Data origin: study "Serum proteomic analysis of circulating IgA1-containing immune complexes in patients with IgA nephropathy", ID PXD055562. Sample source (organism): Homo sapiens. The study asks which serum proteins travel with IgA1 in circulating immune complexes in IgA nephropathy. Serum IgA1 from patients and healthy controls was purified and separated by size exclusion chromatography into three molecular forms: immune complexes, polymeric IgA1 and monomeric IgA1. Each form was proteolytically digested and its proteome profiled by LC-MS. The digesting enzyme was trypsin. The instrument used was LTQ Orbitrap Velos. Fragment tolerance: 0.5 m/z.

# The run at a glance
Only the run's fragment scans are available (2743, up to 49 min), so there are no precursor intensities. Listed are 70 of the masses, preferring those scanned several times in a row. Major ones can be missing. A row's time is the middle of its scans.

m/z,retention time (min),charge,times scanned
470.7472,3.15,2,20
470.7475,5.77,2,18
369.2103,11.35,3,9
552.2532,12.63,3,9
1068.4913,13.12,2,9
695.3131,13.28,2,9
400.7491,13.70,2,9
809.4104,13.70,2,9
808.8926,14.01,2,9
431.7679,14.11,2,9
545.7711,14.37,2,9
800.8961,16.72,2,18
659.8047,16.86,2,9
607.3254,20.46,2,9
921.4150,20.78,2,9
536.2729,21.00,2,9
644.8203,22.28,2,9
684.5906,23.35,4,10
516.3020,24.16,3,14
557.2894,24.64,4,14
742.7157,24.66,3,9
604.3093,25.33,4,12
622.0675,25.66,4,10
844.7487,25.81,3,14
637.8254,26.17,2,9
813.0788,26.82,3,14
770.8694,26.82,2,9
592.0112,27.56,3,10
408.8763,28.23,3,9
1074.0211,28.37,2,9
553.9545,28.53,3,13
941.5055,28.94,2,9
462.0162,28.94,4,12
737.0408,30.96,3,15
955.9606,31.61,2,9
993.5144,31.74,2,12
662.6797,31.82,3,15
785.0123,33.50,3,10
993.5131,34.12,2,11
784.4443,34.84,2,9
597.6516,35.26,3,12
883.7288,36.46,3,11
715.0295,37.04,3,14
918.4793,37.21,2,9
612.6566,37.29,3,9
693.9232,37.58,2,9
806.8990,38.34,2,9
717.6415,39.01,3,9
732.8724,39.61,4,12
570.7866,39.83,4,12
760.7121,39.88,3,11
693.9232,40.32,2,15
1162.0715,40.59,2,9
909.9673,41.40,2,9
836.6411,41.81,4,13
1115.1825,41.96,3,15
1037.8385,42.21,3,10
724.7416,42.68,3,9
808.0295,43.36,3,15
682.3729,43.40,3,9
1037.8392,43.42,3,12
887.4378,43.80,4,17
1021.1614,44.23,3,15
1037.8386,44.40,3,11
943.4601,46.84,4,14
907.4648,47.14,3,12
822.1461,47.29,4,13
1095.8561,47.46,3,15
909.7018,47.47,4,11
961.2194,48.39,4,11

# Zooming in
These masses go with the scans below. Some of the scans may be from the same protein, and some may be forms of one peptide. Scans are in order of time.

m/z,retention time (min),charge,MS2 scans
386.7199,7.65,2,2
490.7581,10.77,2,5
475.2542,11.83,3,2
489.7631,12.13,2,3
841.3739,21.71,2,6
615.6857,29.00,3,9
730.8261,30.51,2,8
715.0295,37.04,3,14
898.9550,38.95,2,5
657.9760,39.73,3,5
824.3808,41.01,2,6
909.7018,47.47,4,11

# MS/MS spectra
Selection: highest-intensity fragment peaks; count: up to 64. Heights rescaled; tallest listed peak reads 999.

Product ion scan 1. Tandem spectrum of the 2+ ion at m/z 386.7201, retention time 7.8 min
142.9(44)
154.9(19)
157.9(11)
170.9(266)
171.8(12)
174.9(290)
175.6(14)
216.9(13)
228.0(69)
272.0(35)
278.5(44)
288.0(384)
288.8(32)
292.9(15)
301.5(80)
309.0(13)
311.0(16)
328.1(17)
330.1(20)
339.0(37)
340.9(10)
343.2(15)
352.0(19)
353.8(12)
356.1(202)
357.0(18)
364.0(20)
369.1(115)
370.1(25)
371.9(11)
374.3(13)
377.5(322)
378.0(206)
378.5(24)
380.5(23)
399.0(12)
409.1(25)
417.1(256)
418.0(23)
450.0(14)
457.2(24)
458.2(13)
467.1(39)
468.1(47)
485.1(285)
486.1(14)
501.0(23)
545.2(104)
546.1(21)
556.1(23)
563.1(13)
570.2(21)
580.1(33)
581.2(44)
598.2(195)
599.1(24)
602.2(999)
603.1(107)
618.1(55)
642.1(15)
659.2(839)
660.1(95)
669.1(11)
Identified fragments: 142.9 is a2; 170.9 is b2; 174.9 is y1; 228.0 is b3; 301.5 is y5(2+); 339.0 is b4-H2O; 377.5 is precursor-H2O(2+); 545.2 is y4; 546.1 is y4 M+1; 570.2 is a6; 580.1 is b6-H2O; 581.2 is b6-NH3; 598.2 is b6; 599.1 is b6 M+1; 602.2 is y5; 603.1 is y5 M+1; 659.2 is y6; 660.1 is y6 M+1
First choice: LGGELQR
Posterior probability: 65%
Could also be: LNDAALR, probability 10%
More than one sequence is compatible with the scan.
Source protein: Intraflagellar transport protein 70B (IFT70B, Q8N4P2), if the peptide is right

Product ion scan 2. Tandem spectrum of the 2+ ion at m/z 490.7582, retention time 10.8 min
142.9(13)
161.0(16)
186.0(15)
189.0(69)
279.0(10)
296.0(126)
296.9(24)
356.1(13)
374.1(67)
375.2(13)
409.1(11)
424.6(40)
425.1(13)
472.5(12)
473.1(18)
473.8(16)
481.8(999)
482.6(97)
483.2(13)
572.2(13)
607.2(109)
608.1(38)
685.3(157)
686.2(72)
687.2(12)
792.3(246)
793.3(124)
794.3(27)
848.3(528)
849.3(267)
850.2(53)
Identified fragments: 161.0 is a2; 189.0 is b2; 296.0 is y2; 356.1 is b4-H2O; 374.1 is b4; 375.2 is b4 M+1; 409.1 is y3; 424.6 is b8(2+); 481.8 is precursor-H2O(2+); 572.2 is b6; 607.2 is y5; 608.1 is y5 M+1; 685.3 is b7; 686.2 is b7 M+1; 792.3 is y7; 793.3 is y7 M+1; 848.3 is b8; 849.3 is b8 M+1
First choice: STGKPTLYN
Posterior probability: 99%
Source protein: Immunoglobulin mu heavy chain (P0DOX6)

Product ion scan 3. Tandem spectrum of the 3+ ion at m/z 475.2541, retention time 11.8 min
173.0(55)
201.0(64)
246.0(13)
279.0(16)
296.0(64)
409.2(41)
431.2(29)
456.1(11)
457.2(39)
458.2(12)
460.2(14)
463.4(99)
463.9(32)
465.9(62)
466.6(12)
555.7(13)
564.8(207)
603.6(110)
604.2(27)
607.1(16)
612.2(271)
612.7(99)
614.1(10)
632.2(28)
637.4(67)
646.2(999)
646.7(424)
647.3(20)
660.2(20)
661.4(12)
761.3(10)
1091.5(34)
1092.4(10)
Compared with scan 2, this peptide measures about 443.24 Da heavier. The peaks in common include that scan's y2. Moved by the same mass, divided by the ion's charge: that scan's b2 to 632.2 (b6 here), b8(2+) to 646.2 (b12(2+) here).
Identified fragments: 173.0 is a2; 201.0 is b2; 296.0 is y2; 431.2 is b12(3+); 564.8 is b11(2+); 603.6 is y11-H2O(2+) or y11-NH3(2+); 612.2 is y11(2+); 632.2 is b6; 637.4 is b12-H2O(2+); 646.2 is b12(2+); 1091.5 is y10-NH3; 1092.4 is y10-NH3 M+1
First choice: TVDKSTGKPTLYN
Posterior probability: 99%
Source protein: Immunoglobulin mu heavy chain (P0DOX6)

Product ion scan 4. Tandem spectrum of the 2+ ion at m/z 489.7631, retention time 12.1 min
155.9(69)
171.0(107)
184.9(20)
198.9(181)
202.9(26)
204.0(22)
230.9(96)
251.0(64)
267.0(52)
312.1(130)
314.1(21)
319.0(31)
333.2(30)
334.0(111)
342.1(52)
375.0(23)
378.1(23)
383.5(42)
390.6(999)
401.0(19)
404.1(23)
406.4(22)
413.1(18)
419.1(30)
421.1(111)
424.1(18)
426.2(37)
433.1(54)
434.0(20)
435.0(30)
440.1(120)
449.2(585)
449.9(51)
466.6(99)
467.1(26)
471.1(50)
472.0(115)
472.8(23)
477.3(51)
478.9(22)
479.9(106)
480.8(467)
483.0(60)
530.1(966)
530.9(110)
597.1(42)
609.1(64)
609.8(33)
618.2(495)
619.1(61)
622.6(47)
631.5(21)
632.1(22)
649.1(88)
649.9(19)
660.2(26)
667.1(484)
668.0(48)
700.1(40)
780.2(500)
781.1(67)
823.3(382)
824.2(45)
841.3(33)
Identified fragments: 155.9 is y1; 171.0 is a2; 198.9 is b2; 312.1 is b3; 319.0 is y2; 334.0 is y5(2+); 390.6 is y6(2+); 421.1 is a4; 433.1 is y3; 434.0 is y3 M+1; 440.1 is y7(2+); 449.2 is b4; 480.8 is precursor-H2O(2+); 530.1 is y4; 530.9 is y4 M+1; 649.1 is y5-H2O; 660.2 is b6; 667.1 is y5; 668.0 is y5 M+1; 780.2 is y6; 781.1 is y6 M+1; 823.3 is b7; 824.2 is b7 M+1
First choice: VVLHPNYH
Posterior probability: 99%
Source protein: Haptoglobin-related protein (HPR, P00739)

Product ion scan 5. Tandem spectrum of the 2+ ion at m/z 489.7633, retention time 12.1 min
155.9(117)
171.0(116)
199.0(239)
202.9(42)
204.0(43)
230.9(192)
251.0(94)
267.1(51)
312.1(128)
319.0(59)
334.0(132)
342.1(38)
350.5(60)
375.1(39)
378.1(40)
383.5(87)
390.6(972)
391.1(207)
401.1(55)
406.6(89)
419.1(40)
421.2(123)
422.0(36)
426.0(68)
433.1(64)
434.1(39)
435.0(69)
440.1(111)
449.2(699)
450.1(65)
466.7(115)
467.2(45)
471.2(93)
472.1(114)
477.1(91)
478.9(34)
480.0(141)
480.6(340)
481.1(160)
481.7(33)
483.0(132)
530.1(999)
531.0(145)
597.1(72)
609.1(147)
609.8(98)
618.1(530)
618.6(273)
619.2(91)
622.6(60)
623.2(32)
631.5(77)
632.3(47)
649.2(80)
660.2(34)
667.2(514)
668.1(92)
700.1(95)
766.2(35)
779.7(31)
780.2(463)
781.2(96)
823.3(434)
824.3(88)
Same precursor as scan 4 and at about the same time. Recurring here: scan 4's y2, y3, y4, y5, y5(2+), y6, y6(2+) and y7(2+).
Identified fragments: 155.9 is y1; 171.0 is a2; 199.0 is b2; 312.1 is b3; 319.0 is y2; 334.0 is y5(2+); 390.6 is y6(2+); 421.2 is a4; 433.1 is y3; 440.1 is y7(2+); 449.2 is b4; 450.1 is b4 M+1; 480.6 is precursor-H2O(2+); 530.1 is y4; 531.0 is y4 M+1; 649.2 is y5-H2O; 660.2 is b6; 667.2 is y5; 668.1 is y5 M+1; 780.2 is y6; 781.2 is y6 M+1; 823.3 is b7; 824.3 is b7 M+1
First choice: VVLHPNYH
Posterior probability: 99%
Source protein: Haptoglobin-related protein (HPR, P00739)

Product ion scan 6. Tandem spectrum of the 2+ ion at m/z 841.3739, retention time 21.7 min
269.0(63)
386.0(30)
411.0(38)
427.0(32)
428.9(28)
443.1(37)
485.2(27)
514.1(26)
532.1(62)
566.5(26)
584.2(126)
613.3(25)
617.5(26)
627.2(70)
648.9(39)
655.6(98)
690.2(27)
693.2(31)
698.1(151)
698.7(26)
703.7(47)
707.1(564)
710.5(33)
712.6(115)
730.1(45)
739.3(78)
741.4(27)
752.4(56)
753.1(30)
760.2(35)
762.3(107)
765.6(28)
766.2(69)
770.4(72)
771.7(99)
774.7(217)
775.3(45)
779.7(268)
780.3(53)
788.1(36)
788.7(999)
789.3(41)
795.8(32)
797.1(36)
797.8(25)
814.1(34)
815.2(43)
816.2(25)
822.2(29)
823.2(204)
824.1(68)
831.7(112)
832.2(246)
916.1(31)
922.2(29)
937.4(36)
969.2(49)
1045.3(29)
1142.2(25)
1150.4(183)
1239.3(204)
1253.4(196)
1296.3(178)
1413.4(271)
Identified fragments: 269.0 is y2; 386.0 is b4; 411.0 is y4-H2O; 428.9 is y4; 443.1 is b5; 532.1 is y5; 655.6 is b13(2+); 698.1 is b14-H2O(2+); 707.1 is b14(2+); 712.6 is y13(2+); 760.2 is y7; 762.3 is y14(2+); 766.2 is b8; 779.7 is b15-H2O(2+); 788.7 is b15(2+) or y15-H2O(2+); 797.8 is y15(2+); 832.2 is precursor-H2O(2+); 916.1 is y8; 922.2 is b9; 1045.3 is y9; 1142.2 is y10; 1150.4 is b11; 1239.3 is y11; 1253.4 is b12; 1296.3 is y12; 1413.4 is b14
First choice: SAVQGPPERDLCGCYS
Posterior probability: 99%
Source protein: Immunoglobulin heavy constant alpha 1 (IGHA1, P01876) (or a close relative)

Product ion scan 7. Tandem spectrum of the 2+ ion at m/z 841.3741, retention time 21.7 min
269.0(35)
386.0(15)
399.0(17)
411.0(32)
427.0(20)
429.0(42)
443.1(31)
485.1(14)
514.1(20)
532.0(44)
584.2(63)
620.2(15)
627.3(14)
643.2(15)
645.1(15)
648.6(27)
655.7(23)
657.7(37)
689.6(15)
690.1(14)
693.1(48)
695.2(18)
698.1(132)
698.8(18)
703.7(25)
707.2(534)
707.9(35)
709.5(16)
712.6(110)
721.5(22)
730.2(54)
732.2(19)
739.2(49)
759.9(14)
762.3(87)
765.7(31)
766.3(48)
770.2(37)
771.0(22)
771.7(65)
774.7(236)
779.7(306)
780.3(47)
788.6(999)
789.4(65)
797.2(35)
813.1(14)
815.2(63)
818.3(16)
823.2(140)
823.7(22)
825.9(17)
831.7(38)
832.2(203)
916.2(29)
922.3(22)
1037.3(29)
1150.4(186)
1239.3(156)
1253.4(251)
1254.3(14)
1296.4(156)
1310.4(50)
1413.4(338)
The same precursor as scan 6 and at about the same time. The peaks in common include scan 6's y2, y4, y5, y8, y11, y12, y13(2+) and y14(2+).
Identified fragments: 269.0 is y2; 386.0 is b4; 411.0 is y4-H2O; 429.0 is y4; 443.1 is b5; 532.0 is y5; 645.1 is y6; 648.6 is y12(2+); 698.1 is b14-H2O(2+); 703.7 is y13-H2O(2+); 707.2 is b14(2+); 712.6 is y13(2+); 762.3 is y14(2+); 766.3 is b8; 779.7 is b15-H2O(2+); 788.6 is b15(2+) or y15-H2O(2+); 832.2 is precursor-H2O(2+); 916.2 is y8; 922.3 is b9; 1037.3 is b10; 1150.4 is b11; 1239.3 is y11; 1253.4 is b12; 1254.3 is b12 M+1; 1296.4 is y12; 1310.4 is b13; 1413.4 is b14
First choice: SAVQGPPERDLCGCYS
Posterior probability: 99%
Source protein: Immunoglobulin heavy constant alpha 1 (IGHA1, P01876) (or a close relative)

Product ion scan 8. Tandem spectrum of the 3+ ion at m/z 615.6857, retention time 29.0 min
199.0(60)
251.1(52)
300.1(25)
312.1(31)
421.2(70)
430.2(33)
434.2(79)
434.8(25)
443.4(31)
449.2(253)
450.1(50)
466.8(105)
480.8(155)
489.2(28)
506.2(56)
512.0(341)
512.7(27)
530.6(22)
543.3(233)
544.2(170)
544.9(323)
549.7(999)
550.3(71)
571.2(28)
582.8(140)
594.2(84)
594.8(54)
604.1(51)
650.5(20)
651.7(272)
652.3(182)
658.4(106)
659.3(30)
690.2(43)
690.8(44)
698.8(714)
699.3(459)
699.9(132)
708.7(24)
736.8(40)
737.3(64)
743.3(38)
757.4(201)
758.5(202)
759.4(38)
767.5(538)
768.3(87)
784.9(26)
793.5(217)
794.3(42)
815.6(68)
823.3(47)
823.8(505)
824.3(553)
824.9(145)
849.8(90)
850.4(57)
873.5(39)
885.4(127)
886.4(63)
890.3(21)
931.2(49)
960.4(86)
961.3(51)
Relative to scan 5, the neutral mass is about 866.52 Da heavier. Shared peaks include scan 5's b2, b3, b4 and b7. Moved by the same mass, divided by the ion's charge: scan 5's y5(2+) to 767.5 (y13(2+) here), y7(2+) to 873.5 (y15(2+) here).
Identified fragments: 199.0 is b2; 312.1 is b3; 421.2 is a4; 430.2 is y4; 443.4 is y8(2+); 449.2 is b4; 450.1 is b4 M+1; 480.8 is b8(2+); 512.0 is y9(2+) or y13(3+); 543.3 is y5; 544.9 is b9(2+); 549.7 is y14(3+); 582.8 is y15(3+); 594.2 is b10(2+); 651.7 is b11(2+); 658.4 is y6; 659.3 is y6 M+1; 698.8 is y12(2+); 736.8 is b13(2+); 757.4 is y7; 758.5 is y13-H2O(2+); 767.5 is y13(2+); 793.5 is b14(2+); 823.3 is b7; 824.3 is y14(2+); 849.8 is b15(2+); 873.5 is y15(2+); 885.4 is y8; 886.4 is y8 M+1; 960.4 is b8; 961.3 is b8 M+1
First choice: VVLHPNYHQVDIGLIK
Posterior probability: 99%
Source protein: Haptoglobin-related protein (HPR, P00739)

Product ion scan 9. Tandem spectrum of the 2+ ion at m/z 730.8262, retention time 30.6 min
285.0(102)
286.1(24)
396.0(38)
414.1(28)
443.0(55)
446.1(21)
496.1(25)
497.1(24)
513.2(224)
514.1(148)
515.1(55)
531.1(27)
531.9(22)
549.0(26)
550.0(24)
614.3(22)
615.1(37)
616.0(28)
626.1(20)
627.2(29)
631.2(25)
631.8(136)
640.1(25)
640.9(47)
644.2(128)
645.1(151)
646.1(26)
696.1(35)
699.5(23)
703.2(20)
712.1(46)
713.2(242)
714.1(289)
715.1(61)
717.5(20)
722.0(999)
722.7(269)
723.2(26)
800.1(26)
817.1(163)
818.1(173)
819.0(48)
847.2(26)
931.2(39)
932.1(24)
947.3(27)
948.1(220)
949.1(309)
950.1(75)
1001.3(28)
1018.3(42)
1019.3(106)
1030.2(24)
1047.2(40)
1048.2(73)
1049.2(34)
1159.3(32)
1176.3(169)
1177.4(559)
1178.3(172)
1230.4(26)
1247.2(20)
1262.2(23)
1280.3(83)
Identified fragments: 285.0 is y2; 396.0 is b4-H2O; 414.1 is b4; 443.0 is y4; 513.2 is b5; 514.1 is y5; 515.1 is y5 M+1; 615.1 is y6; 626.1 is b6-H2O; 627.2 is b6-NH3; 644.2 is b6; 703.2 is a7; 712.1 is y7-H2O; 713.2 is b7-H2O; 722.0 is precursor-H2O(2+); 722.7 is precursor-NH3(2+); 817.1 is y8; 947.3 is b9; 948.1 is y9; 1001.3 is b10-NH3; 1018.3 is b10; 1159.3 is b12-NH3; 1176.3 is b12
First choice: NVSLVMSDTAGTCY
Posterior probability: 99%
Source protein: Immunoglobulin mu heavy chain (P0DOX6)

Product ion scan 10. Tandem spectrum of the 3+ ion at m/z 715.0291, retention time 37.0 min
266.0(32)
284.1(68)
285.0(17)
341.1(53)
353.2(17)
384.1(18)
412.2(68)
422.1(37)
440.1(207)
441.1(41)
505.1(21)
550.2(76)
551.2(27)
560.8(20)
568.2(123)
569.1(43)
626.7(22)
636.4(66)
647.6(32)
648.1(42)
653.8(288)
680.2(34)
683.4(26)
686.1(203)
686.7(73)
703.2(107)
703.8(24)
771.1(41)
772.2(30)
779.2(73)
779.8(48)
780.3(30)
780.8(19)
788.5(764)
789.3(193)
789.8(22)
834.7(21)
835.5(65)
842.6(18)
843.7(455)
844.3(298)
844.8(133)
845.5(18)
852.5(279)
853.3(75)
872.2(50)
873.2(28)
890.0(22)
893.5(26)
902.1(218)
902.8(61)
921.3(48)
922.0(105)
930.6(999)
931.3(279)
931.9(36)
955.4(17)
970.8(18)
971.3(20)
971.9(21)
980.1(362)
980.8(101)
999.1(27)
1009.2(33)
Identified fragments: 266.0 is b3-H2O; 284.1 is b3; 341.1 is b4; 440.1 is b5; 441.1 is b5 M+1; 550.2 is b6-H2O; 568.2 is b6; 569.1 is b6 M+1; 626.7 is y11(2+); 636.4 is b12(2+); 653.8 is y18(3+); 683.4 is y12(2+); 686.1 is y19(3+); 686.7 is b13(2+); 771.1 is y7; 788.5 is y14(2+); 852.5 is y15(2+) or b16-H2O(2+); 872.2 is y8; 873.2 is y8 M+1; 890.0 is b17(2+); 902.1 is y16(2+); 930.6 is y17(2+); 980.1 is y18(2+); 999.1 is b19(2+)
First choice: SPVGVQPILNEHTFCVGMSK
Posterior probability: 99%
Source protein: Haptoglobin-related protein (HPR, P00739)

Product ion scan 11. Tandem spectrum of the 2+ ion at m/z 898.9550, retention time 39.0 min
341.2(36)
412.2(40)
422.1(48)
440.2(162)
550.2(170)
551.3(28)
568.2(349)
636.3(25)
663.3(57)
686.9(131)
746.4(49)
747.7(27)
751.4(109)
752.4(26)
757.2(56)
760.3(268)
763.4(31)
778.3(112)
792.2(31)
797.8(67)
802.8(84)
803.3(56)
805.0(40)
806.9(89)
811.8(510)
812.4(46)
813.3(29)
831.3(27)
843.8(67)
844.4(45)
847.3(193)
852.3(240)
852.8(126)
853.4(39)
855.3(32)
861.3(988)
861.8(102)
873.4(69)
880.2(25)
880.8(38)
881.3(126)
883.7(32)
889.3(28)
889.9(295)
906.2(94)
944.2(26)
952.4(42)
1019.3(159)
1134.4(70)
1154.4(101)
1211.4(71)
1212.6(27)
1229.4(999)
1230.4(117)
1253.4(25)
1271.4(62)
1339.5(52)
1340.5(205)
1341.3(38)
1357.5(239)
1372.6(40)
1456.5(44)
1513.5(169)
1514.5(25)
Relative to scan 10, this peptide measures about 346.17 Da lighter. Shared peaks include scan 10's b4, b5, b6 and b13(2+). Shifted by that mass, divided by the ion's charge: that scan's y17(2+) to 757.2 (y14(2+) here), y18(2+) to 806.9 (y15(2+) here).
Identified fragments: 341.2 is b4; 412.2 is a5; 422.1 is b5-H2O; 440.2 is b5; 550.2 is b6-H2O; 551.3 is b6-H2O M+1; 568.2 is b6; 663.3 is y6; 686.9 is b13(2+); 757.2 is y14(2+); 760.3 is b8-H2O; 778.3 is b8; 792.2 is y7; 802.8 is b15-H2O(2+); 806.9 is y15(2+); 811.8 is b15(2+); 855.3 is y16(2+); 861.3 is b16(2+); 873.4 is b9-H2O; 889.3 is y8-NH3; 889.9 is precursor-H2O(2+); 906.2 is y8; 1019.3 is y9; 1134.4 is b11; 1211.4 is y11-H2O; 1212.6 is y11-H2O M+1; 1229.4 is y11; 1230.4 is y11 M+1; 1271.4 is b12; 1339.5 is y12-H2O; 1340.5 is y12-NH3; 1341.3 is y12-NH3 M+1; 1357.5 is y12; 1372.6 is b13; 1456.5 is y13; 1513.5 is y14; 1514.5 is y14 M+1
First choice: SPVGVQPILNEHTFCVG
Posterior probability: 99%
Source protein: Haptoglobin-related protein (HPR, P00739)

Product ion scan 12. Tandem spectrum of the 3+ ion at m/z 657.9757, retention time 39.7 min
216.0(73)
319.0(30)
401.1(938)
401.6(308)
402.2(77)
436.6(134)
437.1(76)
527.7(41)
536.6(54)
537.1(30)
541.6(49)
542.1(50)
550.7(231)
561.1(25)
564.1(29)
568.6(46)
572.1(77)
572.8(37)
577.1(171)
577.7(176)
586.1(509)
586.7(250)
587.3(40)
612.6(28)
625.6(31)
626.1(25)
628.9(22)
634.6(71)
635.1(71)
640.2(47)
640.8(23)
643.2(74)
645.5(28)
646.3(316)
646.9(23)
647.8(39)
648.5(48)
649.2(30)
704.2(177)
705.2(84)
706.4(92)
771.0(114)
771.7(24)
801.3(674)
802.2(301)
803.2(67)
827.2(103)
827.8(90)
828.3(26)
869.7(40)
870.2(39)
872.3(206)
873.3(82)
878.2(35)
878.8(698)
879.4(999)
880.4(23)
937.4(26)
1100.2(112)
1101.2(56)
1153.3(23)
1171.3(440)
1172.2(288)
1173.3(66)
Identified fragments: 216.0 is b2; 319.0 is b3; 401.1 is y7(2+); 436.6 is y8(2+); 541.6 is b9-H2O(2+); 550.7 is b9(2+); 561.1 is b5; 577.1 is b10-H2O(2+); 586.1 is b10(2+); 634.6 is b11(2+); 704.2 is y6; 705.2 is y6 M+1; 706.4 is y12(2+); 771.0 is y13(2+); 801.3 is y7; 802.2 is y7 M+1; 827.2 is y14(2+); 872.3 is y8; 873.3 is y8 M+1; 879.4 is y15(2+); 1100.2 is b9; 1101.2 is b9 M+1; 1153.3 is b10-H2O; 1171.3 is b10; 1172.2 is b10 M+1
First choice: SQCLEDHTWAPPFPICK
Posterior probability: 99%
Source protein: C4b-binding protein beta chain (C4BPB, P20851)

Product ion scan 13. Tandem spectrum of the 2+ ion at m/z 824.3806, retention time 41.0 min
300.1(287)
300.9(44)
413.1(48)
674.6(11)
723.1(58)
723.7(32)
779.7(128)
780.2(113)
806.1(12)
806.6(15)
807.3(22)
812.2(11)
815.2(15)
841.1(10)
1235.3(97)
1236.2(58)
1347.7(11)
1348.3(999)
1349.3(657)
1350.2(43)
Identified fragments: 300.1 is y3; 413.1 is y4; 723.1 is b14(2+); 779.7 is b15(2+); 807.3 is y8; 841.1 is b8; 1235.3 is b12; 1236.2 is b12 M+1; 1348.3 is b13; 1349.3 is b13 M+1
First choice: GDTFSCMVGHEALPLA
Posterior probability: 90%
Source protein: Immunoglobulin heavy constant alpha 1 (IGHA1, P01876)

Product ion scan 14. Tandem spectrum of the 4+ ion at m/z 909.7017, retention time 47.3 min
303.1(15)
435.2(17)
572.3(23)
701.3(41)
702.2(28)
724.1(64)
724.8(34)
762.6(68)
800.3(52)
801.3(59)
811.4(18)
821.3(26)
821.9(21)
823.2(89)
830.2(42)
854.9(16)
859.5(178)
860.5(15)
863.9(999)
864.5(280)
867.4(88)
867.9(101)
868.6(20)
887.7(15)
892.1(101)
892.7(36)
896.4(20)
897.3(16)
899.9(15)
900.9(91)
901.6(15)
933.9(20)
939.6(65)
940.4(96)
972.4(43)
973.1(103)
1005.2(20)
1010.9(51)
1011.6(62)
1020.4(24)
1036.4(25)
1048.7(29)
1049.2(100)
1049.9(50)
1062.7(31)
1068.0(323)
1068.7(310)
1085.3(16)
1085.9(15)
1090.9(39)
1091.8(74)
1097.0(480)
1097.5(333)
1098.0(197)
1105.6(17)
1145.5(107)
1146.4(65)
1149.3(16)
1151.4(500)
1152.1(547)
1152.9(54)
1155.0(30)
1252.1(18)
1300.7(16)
Identified fragments: 572.3 is y4; 701.3 is y5; 762.6 is y19(3+); 800.3 is y6; 867.9 is y22(3+); 892.1 is b25(3+); 939.6 is y24(3+); 940.4 is b26-H2O(3+); 1010.9 is y26(3+); 1020.4 is y8; 1036.4 is b10; 1049.2 is y27(3+); 1068.0 is b29(3+) or y28(3+); 1097.0 is y29(3+); 1151.4 is y30(3+)
First choice: ALYSGNDVTDISDDRFPKPPEIANGYVEHLFR
Posterior probability: 99%
Source protein: Haptoglobin-related protein (HPR, P00739)

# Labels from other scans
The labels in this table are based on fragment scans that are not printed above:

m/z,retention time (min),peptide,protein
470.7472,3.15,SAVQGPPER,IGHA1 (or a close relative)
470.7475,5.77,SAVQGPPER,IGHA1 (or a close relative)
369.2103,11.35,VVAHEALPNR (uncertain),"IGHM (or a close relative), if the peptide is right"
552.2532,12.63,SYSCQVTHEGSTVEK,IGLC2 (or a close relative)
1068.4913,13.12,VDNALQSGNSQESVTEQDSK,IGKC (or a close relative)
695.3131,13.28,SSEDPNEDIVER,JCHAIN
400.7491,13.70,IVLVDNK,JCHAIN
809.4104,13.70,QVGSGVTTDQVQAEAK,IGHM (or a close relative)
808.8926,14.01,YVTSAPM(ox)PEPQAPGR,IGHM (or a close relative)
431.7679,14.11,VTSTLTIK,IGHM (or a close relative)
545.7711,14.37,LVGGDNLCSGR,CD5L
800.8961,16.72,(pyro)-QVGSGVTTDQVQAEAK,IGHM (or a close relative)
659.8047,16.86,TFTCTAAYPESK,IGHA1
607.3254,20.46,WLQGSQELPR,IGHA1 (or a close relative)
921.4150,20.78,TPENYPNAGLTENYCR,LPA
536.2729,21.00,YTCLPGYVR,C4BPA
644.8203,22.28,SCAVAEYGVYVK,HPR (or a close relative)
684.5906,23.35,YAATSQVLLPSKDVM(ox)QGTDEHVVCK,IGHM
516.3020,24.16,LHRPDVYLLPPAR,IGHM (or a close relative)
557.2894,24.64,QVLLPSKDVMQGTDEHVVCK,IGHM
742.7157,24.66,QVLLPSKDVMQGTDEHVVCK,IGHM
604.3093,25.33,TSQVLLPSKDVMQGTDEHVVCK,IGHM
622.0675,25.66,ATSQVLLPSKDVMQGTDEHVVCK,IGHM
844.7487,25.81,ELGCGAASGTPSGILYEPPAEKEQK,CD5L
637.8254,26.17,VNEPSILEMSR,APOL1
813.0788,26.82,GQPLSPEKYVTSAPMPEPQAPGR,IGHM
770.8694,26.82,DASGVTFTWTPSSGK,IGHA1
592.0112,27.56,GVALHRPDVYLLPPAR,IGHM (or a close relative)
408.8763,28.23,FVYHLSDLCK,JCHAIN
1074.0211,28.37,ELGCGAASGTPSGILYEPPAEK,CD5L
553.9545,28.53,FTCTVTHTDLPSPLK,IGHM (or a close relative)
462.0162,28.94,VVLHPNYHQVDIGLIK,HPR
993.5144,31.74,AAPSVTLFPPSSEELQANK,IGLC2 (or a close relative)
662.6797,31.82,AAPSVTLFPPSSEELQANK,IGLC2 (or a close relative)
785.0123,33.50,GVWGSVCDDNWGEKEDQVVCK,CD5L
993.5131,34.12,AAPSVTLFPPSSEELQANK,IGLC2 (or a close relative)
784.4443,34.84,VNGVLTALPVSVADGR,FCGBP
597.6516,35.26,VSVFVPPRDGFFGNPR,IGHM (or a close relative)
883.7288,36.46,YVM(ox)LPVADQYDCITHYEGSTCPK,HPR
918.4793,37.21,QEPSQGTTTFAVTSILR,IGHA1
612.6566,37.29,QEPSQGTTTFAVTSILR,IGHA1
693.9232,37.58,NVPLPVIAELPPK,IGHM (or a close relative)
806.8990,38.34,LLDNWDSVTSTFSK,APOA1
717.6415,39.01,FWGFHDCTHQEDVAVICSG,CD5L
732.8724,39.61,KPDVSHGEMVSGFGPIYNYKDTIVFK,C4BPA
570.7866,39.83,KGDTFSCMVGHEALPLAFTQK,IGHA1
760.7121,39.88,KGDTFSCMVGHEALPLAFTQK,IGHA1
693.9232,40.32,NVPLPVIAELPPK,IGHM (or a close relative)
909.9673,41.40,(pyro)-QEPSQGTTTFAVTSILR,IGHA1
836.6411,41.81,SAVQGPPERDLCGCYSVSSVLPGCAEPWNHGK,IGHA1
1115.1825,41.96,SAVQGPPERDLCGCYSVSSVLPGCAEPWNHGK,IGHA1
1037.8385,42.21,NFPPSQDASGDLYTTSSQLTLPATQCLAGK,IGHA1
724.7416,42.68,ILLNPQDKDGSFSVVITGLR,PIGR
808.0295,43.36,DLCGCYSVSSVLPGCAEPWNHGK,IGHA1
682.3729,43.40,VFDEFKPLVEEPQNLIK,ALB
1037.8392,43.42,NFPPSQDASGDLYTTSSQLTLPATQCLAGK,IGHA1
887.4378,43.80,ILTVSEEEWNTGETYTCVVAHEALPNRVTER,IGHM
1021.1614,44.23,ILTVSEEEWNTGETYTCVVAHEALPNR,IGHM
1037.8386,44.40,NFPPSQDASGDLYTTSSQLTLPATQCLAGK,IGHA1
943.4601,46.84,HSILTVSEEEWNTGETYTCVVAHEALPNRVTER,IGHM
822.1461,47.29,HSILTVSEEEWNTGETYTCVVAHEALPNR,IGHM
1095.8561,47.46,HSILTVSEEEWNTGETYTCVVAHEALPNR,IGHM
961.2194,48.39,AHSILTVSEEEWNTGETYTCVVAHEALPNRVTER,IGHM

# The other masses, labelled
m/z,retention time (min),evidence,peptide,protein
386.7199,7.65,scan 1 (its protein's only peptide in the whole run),LGGELQR (uncertain),"IFT70B, if the peptide is right (rests on one peptide)"
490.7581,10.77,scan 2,STGKPTLYN,Immunoglobulin mu heavy chain (P0DOX6)
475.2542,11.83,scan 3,TVDKSTGKPTLYN,Immunoglobulin mu heavy chain (P0DOX6)
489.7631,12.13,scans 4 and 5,VVLHPNYH,HPR
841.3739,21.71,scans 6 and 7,SAVQGPPERDLCGCYS,IGHA1 (or a close relative)
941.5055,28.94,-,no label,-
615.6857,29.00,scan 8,VVLHPNYHQVDIGLIK,HPR
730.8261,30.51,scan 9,NVSLVMSDTAGTCY,Immunoglobulin mu heavy chain (P0DOX6)
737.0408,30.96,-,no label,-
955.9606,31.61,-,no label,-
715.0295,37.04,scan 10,SPVGVQPILNEHTFCVGMSK,HPR
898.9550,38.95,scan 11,SPVGVQPILNEHTFCVG,HPR
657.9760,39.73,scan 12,SQCLEDHTWAPPFPICK,C4BPB
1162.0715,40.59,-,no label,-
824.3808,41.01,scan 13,GDTFSCMVGHEALPLA,IGHA1
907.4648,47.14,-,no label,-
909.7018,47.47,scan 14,ALYSGNDVTDISDDRFPKPPEIANGYVEHLFR,HPR

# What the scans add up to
- Scans 2, 3 and 9: 3 peptides of Immunoglobulin mu heavy chain (P0DOX6). These scans cover residues 551-576 of its 576 residues.
- Scans 4, 5, 8, 10, 11 and 14: 5 peptides of Haptoglobin-related protein (HPR, P00739). These scans cover residues 19-50, 178-193 and 268-287 of its 348 residues.
- Scans 6, 7 and 13: 2 peptides of Immunoglobulin heavy constant alpha 1 (IGHA1, P01876). These scans cover residues 169-184 and 308-323 of its 398 residues. 1 of the peptides could also come from a close relative.